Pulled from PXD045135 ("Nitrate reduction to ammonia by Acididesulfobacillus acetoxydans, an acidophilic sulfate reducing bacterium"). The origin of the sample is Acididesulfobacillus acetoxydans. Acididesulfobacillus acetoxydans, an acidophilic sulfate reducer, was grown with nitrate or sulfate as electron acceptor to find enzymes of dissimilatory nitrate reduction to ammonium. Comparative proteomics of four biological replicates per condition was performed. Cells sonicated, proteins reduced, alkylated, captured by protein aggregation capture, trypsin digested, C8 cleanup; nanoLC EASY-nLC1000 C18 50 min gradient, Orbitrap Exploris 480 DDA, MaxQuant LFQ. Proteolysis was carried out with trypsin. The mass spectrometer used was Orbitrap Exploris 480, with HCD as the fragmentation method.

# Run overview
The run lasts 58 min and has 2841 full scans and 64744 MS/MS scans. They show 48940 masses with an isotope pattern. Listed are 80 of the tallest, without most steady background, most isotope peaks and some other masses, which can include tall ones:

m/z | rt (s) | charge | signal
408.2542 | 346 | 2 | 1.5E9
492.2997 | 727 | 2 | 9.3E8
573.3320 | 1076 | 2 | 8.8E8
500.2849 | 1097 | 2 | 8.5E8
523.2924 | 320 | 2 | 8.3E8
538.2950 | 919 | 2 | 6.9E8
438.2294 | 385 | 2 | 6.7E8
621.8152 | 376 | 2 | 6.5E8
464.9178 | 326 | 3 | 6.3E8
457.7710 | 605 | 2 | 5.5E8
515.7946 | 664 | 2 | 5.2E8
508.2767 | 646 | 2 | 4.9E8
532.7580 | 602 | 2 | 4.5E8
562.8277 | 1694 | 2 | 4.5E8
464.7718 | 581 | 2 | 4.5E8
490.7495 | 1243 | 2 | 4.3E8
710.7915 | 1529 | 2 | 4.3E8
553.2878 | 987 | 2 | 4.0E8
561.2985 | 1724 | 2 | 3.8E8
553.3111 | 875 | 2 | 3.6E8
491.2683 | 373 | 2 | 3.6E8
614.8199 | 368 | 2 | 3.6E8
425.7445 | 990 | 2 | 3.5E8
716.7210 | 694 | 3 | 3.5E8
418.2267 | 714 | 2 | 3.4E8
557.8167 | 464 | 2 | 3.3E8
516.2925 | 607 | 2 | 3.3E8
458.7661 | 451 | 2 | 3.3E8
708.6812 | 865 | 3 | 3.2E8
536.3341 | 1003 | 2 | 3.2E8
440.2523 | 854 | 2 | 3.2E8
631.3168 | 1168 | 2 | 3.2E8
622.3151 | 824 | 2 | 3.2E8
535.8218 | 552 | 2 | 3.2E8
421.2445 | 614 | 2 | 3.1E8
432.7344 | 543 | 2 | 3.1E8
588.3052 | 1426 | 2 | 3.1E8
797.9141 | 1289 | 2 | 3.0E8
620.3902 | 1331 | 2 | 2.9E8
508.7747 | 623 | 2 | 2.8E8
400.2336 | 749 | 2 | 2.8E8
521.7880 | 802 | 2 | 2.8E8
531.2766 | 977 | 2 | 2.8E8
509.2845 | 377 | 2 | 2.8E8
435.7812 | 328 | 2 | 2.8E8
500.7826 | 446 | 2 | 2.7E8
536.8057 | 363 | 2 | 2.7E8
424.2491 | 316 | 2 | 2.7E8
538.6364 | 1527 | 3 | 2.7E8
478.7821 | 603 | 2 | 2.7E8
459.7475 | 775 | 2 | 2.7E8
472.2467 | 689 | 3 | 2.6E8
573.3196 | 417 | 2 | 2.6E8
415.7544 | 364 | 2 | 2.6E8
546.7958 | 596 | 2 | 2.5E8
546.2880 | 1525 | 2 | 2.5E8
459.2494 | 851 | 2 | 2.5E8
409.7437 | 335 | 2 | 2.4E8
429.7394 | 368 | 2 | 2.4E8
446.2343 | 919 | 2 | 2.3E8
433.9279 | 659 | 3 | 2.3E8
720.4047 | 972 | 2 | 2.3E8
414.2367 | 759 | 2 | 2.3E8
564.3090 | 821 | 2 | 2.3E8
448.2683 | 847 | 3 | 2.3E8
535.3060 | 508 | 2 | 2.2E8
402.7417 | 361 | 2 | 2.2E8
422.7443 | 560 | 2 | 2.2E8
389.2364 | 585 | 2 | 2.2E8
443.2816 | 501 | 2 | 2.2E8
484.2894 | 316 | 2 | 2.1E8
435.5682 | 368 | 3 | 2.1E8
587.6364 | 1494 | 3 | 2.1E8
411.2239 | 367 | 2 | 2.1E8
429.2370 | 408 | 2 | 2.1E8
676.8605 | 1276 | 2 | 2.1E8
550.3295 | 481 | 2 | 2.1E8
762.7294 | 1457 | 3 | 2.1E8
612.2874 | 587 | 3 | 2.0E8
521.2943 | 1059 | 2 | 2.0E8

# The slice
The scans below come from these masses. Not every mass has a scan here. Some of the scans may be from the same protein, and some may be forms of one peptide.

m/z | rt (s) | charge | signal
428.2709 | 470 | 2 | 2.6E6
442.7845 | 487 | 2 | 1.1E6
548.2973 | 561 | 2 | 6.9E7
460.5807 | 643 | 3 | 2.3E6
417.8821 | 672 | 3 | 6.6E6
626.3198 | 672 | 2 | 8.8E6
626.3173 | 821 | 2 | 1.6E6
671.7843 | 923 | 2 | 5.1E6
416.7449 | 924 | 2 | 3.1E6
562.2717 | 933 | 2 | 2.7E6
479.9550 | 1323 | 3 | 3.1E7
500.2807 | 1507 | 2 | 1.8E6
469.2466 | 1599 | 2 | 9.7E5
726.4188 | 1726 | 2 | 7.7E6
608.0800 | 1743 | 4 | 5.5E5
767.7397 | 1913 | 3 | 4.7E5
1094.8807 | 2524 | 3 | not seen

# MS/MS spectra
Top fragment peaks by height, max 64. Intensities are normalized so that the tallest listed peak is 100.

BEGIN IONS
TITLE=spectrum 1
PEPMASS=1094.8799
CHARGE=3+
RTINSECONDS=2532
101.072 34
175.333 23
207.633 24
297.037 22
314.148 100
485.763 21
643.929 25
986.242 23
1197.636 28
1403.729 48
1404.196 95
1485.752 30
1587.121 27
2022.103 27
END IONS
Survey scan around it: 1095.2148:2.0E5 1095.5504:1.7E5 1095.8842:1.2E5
Assignment: NAQYPAYLGNVYFWGLNNPALAESYYRK
Confidence in the match: 0.60
Other candidates: -
Annotation:
101.072,imm Q
314.148,b3
1197.636,y10
1403.729,y24++

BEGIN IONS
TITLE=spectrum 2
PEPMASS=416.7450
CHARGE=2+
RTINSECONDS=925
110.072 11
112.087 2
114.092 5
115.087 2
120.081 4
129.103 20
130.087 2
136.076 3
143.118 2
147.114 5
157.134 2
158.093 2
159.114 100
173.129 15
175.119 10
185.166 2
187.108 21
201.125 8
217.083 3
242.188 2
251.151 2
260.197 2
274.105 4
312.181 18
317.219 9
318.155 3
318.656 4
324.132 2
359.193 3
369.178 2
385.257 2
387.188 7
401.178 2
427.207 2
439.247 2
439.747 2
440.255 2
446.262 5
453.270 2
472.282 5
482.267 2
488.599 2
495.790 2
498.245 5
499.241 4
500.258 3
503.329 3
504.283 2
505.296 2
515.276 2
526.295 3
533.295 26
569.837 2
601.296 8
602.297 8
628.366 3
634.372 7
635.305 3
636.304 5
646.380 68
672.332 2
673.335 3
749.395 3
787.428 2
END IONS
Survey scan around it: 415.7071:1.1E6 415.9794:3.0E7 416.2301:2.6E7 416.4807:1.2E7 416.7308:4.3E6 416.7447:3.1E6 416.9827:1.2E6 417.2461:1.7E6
Assignment: SVLSEGLK
Confidence in the match: 0.99
Other candidates: -
Annotation:
129.103,y1-H2O
130.087,y1-NH3
147.114,y1
159.114,a2
187.108,b2
217.083,int SE
242.188,y2-H2O
260.197,y2
274.105,int SEG
317.219,y3
387.188,int LSEG
446.262,y4
533.295,y5
628.366,y6-H2O
646.380,y6
Likely interfering peptide: SLREDALKLHADHR (4+, m/z 415.98): y1 175.119, b2 201.125, y2 312.181, y3 427.207, y4 498.245, b5 601.296, y5 635.305, b6 672.332

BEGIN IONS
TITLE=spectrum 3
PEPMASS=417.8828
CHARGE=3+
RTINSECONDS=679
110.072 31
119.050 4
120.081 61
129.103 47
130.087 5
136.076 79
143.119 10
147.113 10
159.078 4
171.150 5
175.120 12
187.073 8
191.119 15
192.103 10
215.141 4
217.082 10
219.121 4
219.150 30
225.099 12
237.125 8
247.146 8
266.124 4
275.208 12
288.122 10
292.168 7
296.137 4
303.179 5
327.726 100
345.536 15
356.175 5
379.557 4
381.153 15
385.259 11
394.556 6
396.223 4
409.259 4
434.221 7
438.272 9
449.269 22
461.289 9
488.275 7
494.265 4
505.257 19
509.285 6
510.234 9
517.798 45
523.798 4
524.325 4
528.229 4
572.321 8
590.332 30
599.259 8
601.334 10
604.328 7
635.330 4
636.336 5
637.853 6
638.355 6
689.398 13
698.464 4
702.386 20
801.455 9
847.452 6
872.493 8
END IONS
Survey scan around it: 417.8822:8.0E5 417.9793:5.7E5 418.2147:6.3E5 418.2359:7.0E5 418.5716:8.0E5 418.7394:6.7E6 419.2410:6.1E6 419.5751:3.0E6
Assignment: YTDAVTYYKK
Confidence in the match: 0.99
Other candidates: -
Annotation:
129.103,y1-H2O
130.087,y1-NH3
136.076,imm Y
147.113,y1
237.125,a2
275.208,y2
438.272,y3
494.265,y8++
601.334,y4
702.386,y5
801.455,y6
872.493,y7
Likely interfering peptide: SHAVDLAKDKVAMQR (4+, m/z 417.98): y1 175.120, b2 225.099, b3 296.137, y2 303.179, y3 434.221, y4 505.257, b5 510.234, y5 604.328, y7 847.452

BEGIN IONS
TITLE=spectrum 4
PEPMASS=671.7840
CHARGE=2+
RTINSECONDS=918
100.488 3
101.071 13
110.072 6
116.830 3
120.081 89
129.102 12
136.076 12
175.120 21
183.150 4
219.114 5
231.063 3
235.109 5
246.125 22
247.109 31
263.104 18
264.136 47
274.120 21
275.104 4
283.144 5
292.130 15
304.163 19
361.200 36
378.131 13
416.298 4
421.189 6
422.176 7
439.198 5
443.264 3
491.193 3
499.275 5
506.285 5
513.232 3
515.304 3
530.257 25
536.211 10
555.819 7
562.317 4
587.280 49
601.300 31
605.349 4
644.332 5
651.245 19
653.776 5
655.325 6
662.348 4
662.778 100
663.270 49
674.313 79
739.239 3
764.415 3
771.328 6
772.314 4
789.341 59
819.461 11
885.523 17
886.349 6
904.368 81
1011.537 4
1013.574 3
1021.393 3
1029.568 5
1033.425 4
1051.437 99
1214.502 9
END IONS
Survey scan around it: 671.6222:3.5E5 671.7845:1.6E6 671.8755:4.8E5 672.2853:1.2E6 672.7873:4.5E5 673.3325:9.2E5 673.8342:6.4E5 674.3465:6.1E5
Assignment: QYFDDSGPEER
Confidence in the match: 0.99
Other candidates: -
Annotation:
101.071,a1
120.081,imm F
136.076,imm Y
175.120,y1
231.063,int DD
235.109,int FD-CO
263.104,int FD
264.136,a2
274.120,b2-H2O
275.104,b2-NH3
292.130,b2
304.163,y2
378.131,int FDD
421.189,b3-H2O
422.176,b3-NH3
439.198,b3
513.232,y4-NH3
530.257,y4
536.211,b4-H2O
587.280,y5
651.245,b5-H2O
662.778,prec-H2O++
663.270,prec-NH3++
674.313,y6
771.328,y7-H2O
772.314,y7-NH3
789.341,y7
886.349,y8-H2O
904.368,y8
1021.393,b9-H2O
1033.425,y9-H2O
1051.437,y9
1214.502,y10

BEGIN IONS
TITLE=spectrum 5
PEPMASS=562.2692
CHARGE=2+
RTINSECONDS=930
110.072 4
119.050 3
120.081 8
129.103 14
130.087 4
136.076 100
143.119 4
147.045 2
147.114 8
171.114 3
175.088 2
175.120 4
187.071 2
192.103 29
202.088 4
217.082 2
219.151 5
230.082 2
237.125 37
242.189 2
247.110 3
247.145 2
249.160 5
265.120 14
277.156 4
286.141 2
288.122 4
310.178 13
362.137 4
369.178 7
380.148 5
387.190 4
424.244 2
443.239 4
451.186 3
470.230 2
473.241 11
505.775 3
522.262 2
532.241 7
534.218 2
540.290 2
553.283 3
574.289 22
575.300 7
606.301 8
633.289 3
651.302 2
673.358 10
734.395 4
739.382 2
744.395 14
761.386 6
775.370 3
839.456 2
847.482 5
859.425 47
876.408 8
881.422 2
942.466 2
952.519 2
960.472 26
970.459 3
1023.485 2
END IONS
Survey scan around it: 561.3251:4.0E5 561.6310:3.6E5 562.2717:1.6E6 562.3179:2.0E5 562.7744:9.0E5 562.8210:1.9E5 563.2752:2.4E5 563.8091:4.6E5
Relative to scan 3, this peptide measures about 128.10 Da lighter. Recurring here: that scan's y1. Moved by the same mass: that scan's y3 to 310.178 (y2 here), y4 to 473.241 (y3 here), y5 to 574.289 (y4 here), y6 to 673.358 (y5 here), y7 to 744.395 (y6 here).
Assignment: YTDAVTYYK
Confidence in the match: 0.99
Other candidates: -
Annotation:
129.103,y1-H2O
130.087,y1-NH3
136.076,imm Y
143.119,int AV-CO
147.114,y1
171.114,int AV
187.071,int DA
217.082,int TD
237.125,a2
247.110,b2-H2O
265.120,b2
286.141,int DAV
288.122,int TDA
310.178,y2
362.137,b3-H2O
380.148,b3
387.190,int TDAV
451.186,b4
473.241,y3
532.241,b5-H2O
574.289,y4
633.289,b6-H2O
651.302,b6
673.358,y5
744.395,y6
859.425,y7
942.466,y8-H2O
960.472,y8

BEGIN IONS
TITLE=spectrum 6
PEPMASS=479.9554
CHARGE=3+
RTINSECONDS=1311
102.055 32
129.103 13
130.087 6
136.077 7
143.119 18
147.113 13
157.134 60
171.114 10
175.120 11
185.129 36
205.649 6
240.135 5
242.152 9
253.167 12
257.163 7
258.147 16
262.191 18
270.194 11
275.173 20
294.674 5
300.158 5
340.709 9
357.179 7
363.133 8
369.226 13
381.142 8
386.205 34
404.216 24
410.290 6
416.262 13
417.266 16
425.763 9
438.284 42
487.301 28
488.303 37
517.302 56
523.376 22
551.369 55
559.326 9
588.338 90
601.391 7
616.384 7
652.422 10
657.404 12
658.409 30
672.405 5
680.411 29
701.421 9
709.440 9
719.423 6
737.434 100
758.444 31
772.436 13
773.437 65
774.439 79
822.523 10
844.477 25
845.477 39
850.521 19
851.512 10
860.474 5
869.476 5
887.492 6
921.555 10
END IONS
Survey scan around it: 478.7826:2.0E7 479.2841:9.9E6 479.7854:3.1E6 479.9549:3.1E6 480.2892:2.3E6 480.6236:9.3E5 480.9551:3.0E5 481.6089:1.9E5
Assignment: LRPALEGLAIEQK
Confidence in the match: 0.99
Other candidates: -
Annotation:
102.055,imm E
129.103,y1-H2O
130.087,y1-NH3
143.119,int GL-CO
147.113,y1
171.114,int GL
175.120,b3-H2O++
242.152,int GLA
253.167,b2-NH3
257.163,y2-H2O
258.147,y2-NH3
270.194,b2
275.173,y2
294.674,y5++
340.709,b6++
386.205,y3-H2O
404.216,y3
410.290,a4
425.763,b8++
438.284,b4
517.302,y4
523.376,a5
551.369,b5
588.338,y5
652.422,a6
680.411,b6
701.421,y6
709.440,a7
719.423,b7-H2O
737.434,b7
758.444,y7
822.523,a8
850.521,b8
869.476,y8-H2O
887.492,y8
921.555,b9
Likely interfering peptide: LADGLAGLAR (2+, m/z 478.78): b2 185.129, b3 300.158, b4 357.179, y4 416.262, y5 487.301, y7 657.404, y8 772.436

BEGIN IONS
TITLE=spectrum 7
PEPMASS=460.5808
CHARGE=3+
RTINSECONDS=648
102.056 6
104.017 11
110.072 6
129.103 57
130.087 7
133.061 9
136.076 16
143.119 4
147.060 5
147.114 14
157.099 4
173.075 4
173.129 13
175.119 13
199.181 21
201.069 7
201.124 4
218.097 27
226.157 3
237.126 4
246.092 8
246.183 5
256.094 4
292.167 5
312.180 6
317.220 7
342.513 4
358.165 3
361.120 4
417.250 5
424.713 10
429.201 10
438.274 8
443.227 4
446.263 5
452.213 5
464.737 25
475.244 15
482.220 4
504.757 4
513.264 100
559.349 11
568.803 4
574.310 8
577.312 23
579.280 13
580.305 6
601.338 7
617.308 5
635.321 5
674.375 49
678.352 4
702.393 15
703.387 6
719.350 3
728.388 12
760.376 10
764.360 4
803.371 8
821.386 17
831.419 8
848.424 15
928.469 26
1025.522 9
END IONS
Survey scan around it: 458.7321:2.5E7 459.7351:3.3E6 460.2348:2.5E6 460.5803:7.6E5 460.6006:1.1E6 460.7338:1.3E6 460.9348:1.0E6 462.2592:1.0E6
Relative to scan 3, this peptide measures about 128.09 Da heavier. The peaks in common include that scan's y1, y3, y4 and y5.
Assignment: KYTDAVTYYKK
Confidence in the match: 0.90
Other candidates: -
Annotation:
129.103,y1-H2O
130.087,y1-NH3
136.076,imm Y
147.114,y1
292.167,b2
438.274,y3
579.280,b5
601.338,y4
678.352,b6
702.393,y5
Likely interfering peptide: IIKPPAGEVYHR (3+, m/z 460.60): y1 175.119, y2 312.180, y3 475.244, y4 574.310, y6 760.376, y7 831.419, y8 928.469, y9 1025.522

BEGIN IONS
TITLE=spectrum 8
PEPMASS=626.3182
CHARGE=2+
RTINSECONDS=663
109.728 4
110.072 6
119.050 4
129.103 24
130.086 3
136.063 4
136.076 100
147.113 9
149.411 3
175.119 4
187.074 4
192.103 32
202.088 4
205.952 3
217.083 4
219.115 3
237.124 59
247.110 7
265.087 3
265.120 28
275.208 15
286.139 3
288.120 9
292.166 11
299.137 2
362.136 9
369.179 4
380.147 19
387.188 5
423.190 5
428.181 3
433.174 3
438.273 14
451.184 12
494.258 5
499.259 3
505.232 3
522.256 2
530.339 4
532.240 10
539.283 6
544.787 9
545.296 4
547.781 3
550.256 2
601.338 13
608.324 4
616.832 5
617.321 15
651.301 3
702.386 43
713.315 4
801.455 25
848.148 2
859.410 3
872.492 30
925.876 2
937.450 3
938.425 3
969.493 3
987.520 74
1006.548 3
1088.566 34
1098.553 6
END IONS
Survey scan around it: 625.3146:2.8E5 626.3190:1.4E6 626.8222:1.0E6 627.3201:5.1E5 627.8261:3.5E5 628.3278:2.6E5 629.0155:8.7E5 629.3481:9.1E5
Same neutral mass as scan 3, at another charge and at about the same time. Shared peaks include that scan's y1, y2, y3, y4, y5, y6, y7 and y8++.
Assignment: YTDAVTYYKK
Confidence in the match: 0.99
Other candidates: -
Annotation:
129.103,y1-H2O
130.086,y1-NH3
136.076,imm Y
147.113,y1
187.074,int DA
217.083,int TD
237.124,a2
247.110,b2-H2O
265.120,b2
275.208,y2
286.139,int DAV
288.120,int TDA
292.166,int YK
362.136,b3-H2O
380.147,b3
387.188,int TDAV
423.190,a4
428.181,int TYY
433.174,b4-H2O
438.273,y3
451.184,b4
494.258,y8++
522.256,a5
532.240,b5-H2O
544.787,y9++
550.256,b5
601.338,y4
651.301,b6
702.386,y5
801.455,y6
872.492,y7
987.520,y8
1088.566,y9

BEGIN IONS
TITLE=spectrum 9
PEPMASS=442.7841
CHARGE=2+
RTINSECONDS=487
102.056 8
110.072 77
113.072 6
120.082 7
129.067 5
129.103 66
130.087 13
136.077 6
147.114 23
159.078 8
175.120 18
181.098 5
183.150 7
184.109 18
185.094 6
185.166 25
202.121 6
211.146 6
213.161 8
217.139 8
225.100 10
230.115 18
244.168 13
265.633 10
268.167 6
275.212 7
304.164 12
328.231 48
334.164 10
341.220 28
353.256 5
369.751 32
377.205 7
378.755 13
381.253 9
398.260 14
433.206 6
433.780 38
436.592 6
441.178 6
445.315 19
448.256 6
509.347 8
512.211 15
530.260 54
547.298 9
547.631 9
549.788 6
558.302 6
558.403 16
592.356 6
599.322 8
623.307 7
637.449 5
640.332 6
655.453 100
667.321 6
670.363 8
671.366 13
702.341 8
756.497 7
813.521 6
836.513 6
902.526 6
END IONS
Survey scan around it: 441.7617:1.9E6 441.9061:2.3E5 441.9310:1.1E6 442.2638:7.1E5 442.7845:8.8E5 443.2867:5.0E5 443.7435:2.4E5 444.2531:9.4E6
Assignment: no confident match

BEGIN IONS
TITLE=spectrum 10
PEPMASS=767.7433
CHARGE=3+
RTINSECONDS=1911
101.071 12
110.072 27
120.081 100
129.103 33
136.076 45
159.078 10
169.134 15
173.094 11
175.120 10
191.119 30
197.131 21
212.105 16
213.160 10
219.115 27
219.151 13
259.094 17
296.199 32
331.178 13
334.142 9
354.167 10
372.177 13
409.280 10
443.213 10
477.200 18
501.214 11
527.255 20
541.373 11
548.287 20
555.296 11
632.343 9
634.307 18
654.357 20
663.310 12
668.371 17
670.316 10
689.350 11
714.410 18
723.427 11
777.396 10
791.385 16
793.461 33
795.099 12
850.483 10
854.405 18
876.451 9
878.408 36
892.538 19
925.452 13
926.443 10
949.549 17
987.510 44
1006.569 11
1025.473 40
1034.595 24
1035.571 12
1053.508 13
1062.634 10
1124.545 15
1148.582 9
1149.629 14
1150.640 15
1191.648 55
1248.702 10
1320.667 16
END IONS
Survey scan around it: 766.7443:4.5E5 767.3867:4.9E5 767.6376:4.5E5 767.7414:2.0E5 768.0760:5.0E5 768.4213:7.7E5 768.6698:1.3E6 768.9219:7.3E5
Assignment: AEGNPKDAAAQVDAAVASFVNKK
Confidence in the match: 0.90
Other candidates: -
Annotation:
101.071,imm Q
120.081,imm F
129.103,y1-H2O
173.094,a2
527.255,b11++
634.307,b13++
793.461,y7
854.405,b9
892.538,y8
925.452,b10
1034.595,y10
1053.508,b11
1149.629,y11
1150.640,y11 isotope
1248.702,y12
Likely interfering peptide: FAEEIVPVVIPQKKGDPVVFSQDEFPR (4+, m/z 768.42): y1 175.120, b2 219.115, b4 477.200, y4 548.287, y5 663.310, b6 689.350, y7 878.408, y8 1025.473, y9 1124.545, y11 1320.667

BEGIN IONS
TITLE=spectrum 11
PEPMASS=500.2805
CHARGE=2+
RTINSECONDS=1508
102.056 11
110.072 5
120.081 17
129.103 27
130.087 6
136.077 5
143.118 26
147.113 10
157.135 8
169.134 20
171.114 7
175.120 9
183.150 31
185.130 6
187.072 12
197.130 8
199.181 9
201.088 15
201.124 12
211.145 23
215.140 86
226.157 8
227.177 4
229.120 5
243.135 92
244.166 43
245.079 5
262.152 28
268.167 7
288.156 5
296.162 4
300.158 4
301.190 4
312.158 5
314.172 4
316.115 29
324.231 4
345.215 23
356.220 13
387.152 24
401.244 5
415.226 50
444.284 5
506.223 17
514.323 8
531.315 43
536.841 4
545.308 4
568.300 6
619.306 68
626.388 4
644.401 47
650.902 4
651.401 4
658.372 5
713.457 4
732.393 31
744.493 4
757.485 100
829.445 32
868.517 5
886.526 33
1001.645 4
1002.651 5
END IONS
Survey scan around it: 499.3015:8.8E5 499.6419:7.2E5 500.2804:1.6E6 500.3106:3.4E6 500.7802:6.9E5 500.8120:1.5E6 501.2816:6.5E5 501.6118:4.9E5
Assignment: GLPLLEDSR
Confidence in the match: 0.99
Other candidates: -
Annotation:
102.056,imm E
143.118,a2
171.114,b2
175.120,y1
262.152,y2
268.167,b3
324.231,int LPL
415.226,y7++
506.223,y4
568.300,int PLLED
619.306,y5
732.393,y6
829.445,y7
Likely interfering peptide: LELLSVTPK (2+, m/z 500.31): y1 147.113, b2 243.135, y2 244.166, y3 345.215, b3 356.220, y4 444.284, y5 531.315, y6 644.401, y7 757.485, y8 886.526

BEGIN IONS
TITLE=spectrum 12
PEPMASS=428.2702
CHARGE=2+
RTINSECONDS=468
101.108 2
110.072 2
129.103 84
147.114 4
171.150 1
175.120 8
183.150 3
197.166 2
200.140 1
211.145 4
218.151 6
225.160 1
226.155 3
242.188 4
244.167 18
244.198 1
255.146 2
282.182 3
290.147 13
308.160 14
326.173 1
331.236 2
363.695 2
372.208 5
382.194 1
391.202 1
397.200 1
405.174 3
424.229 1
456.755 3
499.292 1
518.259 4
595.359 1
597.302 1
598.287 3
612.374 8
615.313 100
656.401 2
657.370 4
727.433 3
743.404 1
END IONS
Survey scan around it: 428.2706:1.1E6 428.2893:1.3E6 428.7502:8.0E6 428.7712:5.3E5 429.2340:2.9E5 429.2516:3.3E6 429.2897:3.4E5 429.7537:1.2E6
Assignment: KAIALDPK
Confidence in the match: 0.90
Other candidates: -
Annotation:
101.108,a1
129.103,y1-H2O
147.114,y1
200.140,b2
226.155,y2-H2O
244.167,y2
612.374,b6
656.401,y6
727.433,y7

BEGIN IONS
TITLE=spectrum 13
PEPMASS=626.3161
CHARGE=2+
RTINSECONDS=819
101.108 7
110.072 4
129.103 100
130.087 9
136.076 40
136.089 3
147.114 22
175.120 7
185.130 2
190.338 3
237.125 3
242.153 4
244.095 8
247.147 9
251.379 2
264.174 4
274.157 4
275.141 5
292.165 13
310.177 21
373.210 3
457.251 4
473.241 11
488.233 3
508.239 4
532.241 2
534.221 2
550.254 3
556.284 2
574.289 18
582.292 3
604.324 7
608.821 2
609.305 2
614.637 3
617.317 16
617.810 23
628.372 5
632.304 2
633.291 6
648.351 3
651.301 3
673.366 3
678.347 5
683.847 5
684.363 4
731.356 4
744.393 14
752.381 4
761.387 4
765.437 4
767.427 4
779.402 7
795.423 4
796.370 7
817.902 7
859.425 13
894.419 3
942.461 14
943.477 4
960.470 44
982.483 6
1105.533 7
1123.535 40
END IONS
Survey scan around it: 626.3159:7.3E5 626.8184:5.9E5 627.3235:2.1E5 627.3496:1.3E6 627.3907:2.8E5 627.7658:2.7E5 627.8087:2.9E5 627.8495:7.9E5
Compared with scan 5, this peptide measures about 128.09 Da heavier. Shared peaks include that scan's y1, y2, y3, y4, y5, y6, y7 and y8. Shifted by that mass: scan 5's b3 to 508.239 (b4 here), b6 to 779.402 (b7 here).
Assignment: KYTDAVTYYK
Confidence in the match: 0.90
Other candidates: -
Annotation:
101.108,a1
129.103,y1-H2O
130.087,y1-NH3
136.076,imm Y
147.114,y1
264.174,a2
274.157,b2-H2O
275.141,b2-NH3
292.165,b2
310.177,y2
473.241,y3
508.239,b4
556.284,y4-H2O
574.289,y4
617.317,prec-H2O++
617.810,prec-NH3++
673.366,y5
678.347,b6
744.393,y6
761.387,b7-H2O
779.402,b7
859.425,y7
942.461,b8
960.470,y8
1105.533,b9
1123.535,y9

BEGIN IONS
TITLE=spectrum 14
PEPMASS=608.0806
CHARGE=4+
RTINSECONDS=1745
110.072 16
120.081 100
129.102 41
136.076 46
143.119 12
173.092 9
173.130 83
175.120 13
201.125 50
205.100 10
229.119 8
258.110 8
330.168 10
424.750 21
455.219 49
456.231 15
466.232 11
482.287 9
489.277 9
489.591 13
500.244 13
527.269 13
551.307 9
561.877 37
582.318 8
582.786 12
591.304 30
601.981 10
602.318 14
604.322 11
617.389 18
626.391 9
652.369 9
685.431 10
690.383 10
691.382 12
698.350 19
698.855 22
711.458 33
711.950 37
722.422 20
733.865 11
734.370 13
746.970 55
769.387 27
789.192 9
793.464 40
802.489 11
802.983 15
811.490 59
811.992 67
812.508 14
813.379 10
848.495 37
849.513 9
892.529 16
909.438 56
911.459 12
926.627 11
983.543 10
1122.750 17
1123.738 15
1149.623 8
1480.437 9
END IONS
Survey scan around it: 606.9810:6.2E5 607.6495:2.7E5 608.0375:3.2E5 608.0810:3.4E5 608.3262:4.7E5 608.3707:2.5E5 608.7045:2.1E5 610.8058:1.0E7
Compared with scan 10, the neutral mass is about 128.09 Da heavier. Recurring here: scan 10's y7, y8 and y11. Shifted by that mass, divided by the ion's charge: that scan's b11++ to 591.304 (b12++ here), b13++ to 698.350 (b14++ here).
Assignment: KAEGNPKDAAAQVDAAVASFVNKK
Confidence in the match: 0.90
Other candidates: -
Annotation:
120.081,imm F
129.102,y1-H2O
258.110,int AEG
456.231,b9++
482.287,y9++
500.244,b5
527.269,b11++
582.786,b12-NH3++
591.304,b12++
698.350,b14++
698.855,b14++ isotope
722.422,y6
733.865,b15++
734.370,b15++ isotope
769.387,b16++
793.464,y7
892.529,y8
911.459,b9
1149.623,y11

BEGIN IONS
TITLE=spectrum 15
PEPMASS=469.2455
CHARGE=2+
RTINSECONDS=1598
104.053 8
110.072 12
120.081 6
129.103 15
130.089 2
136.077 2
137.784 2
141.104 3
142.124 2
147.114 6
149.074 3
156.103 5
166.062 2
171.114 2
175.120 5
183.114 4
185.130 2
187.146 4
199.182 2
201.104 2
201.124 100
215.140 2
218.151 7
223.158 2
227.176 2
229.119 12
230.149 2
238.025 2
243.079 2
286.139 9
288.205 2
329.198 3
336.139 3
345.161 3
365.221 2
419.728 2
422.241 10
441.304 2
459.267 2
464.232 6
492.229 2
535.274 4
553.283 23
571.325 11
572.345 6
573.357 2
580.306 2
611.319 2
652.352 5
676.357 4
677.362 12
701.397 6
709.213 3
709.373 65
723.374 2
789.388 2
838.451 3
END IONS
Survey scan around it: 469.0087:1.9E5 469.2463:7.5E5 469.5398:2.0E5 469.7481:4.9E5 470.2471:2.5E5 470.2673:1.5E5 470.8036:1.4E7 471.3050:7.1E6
Assignment: DIGVMGFAK
Confidence in the match: 0.99
Other candidates: -
Annotation:
104.053,imm M
120.081,imm F
129.103,y1-H2O
130.089,y1-NH3
147.114,y1
171.114,int IG
201.124,a2
218.151,y2
229.119,b2
286.139,b3
336.139,int MGF
345.161,int GVMG
365.221,y3
422.241,y4
553.283,y5
652.352,y6
709.373,y7

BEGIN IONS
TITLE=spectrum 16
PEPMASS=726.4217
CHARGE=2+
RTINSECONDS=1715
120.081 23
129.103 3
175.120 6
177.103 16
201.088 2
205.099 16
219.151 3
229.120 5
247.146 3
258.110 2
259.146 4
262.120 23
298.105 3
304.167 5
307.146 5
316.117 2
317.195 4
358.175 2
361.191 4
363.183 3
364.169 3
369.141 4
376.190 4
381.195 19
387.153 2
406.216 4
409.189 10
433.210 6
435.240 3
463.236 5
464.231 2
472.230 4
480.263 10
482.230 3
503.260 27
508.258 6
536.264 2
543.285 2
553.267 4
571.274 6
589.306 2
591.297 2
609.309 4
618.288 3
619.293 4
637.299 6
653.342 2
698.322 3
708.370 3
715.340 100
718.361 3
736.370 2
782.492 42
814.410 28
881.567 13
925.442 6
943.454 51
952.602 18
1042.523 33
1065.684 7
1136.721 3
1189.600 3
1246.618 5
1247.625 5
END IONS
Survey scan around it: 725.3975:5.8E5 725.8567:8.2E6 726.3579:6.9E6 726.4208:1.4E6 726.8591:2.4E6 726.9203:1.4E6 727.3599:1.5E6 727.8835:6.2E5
Assignment: EGEALAVPVIQAVR
Confidence in the match: 0.90
Other candidates: -
Annotation:
175.120,y1
298.105,b3-H2O
316.117,b3
369.141,b4-H2O
387.153,b4
482.230,b5-H2O
553.267,b6-H2O
571.274,b6
782.492,y7
881.567,y8
952.602,y9
1065.684,y10
1136.721,y11
Likely interfering peptide: GFGFVEVPDGEAAR (2+, m/z 725.86): b2 205.099, b3 262.120, y3 317.195, b4 409.189, y5 503.260, b5 508.258, y6 618.288, b6 637.299, y7 715.340, b7 736.370, y8 814.410, y9 943.454, y10 1042.523, y12 1246.618

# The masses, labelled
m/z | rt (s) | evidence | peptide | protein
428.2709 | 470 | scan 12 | KAIALDPK | Tetratricopeptide repeat (A0A8S0WKU4)
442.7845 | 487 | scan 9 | unlabelled | -
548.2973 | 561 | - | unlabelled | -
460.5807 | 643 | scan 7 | KYTDAVTYYKK | Tetratricopeptide repeat (A0A8S0WKU4)
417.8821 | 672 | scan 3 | YTDAVTYYKK | Tetratricopeptide repeat (A0A8S0WKU4)
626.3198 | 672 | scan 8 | YTDAVTYYKK | Tetratricopeptide repeat (A0A8S0WKU4)
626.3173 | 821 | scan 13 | KYTDAVTYYK | Tetratricopeptide repeat (A0A8S0WKU4)
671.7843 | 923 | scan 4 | QYFDDSGPEER | Dissimilatory sulfite reductase (Desulfoviridin), alpha/beta subunit (A0A8S0W8K8)
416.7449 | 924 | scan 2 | SVLSEGLK | Tetratricopeptide repeat (A0A8S0WKU4)
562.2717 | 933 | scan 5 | YTDAVTYYK | Tetratricopeptide repeat (A0A8S0WKU4)
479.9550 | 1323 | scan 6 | LRPALEGLAIEQK | Dissimilatory sulfite reductase (Desulfoviridin), alpha/beta subunit (A0A8S0W8K8)
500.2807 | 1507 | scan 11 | GLPLLEDSR | 4Fe-4S binding domain protein (A0A8S0VW55)
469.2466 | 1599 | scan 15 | DIGVMGFAK | Dissimilatory sulfite reductase (Desulfoviridin), alpha/beta subunit (A0A8S0W8K8)
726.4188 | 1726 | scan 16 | EGEALAVPVIQAVR | 4Fe-4S binding domain protein (A0A8S0VW55)
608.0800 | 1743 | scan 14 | KAEGNPKDAAAQVDAAVASFVNKK | Tetratricopeptide repeat (A0A8S0WKU4)
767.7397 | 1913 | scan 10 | AEGNPKDAAAQVDAAVASFVNKK | Tetratricopeptide repeat (A0A8S0WKU4)
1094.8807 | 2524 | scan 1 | NAQYPAYLGNVYFWGLNNPALAESYYRK (uncertain) | Tetratricopeptide repeat (A0A8S0WKU4), if the peptide is right

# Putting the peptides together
- Scans 2, 3, 5, 7, 8, 10, 12, 13 and 14: 8 peptides of Tetratricopeptide repeat (DEACI_0240, A0A8S0WKU4). These scans cover residues 73-113 and 171-178 of its 198 residues. Scan 1 may belong here too.
- Scans 4, 6 and 15: 3 peptides of Dissimilatory sulfite reductase (Desulfoviridin), alpha/beta subunit (DEACI_2560, A0A8S0W8K8). These scans cover residues 41-53, 85-93 and 189-199 of its 211 residues.
- Scans 11 and 16: 2 peptides of 4Fe-4S binding domain protein (DEACI_1026, A0A8S0VW55). These scans cover residues 139-152 and 257-265 of its 288 residues.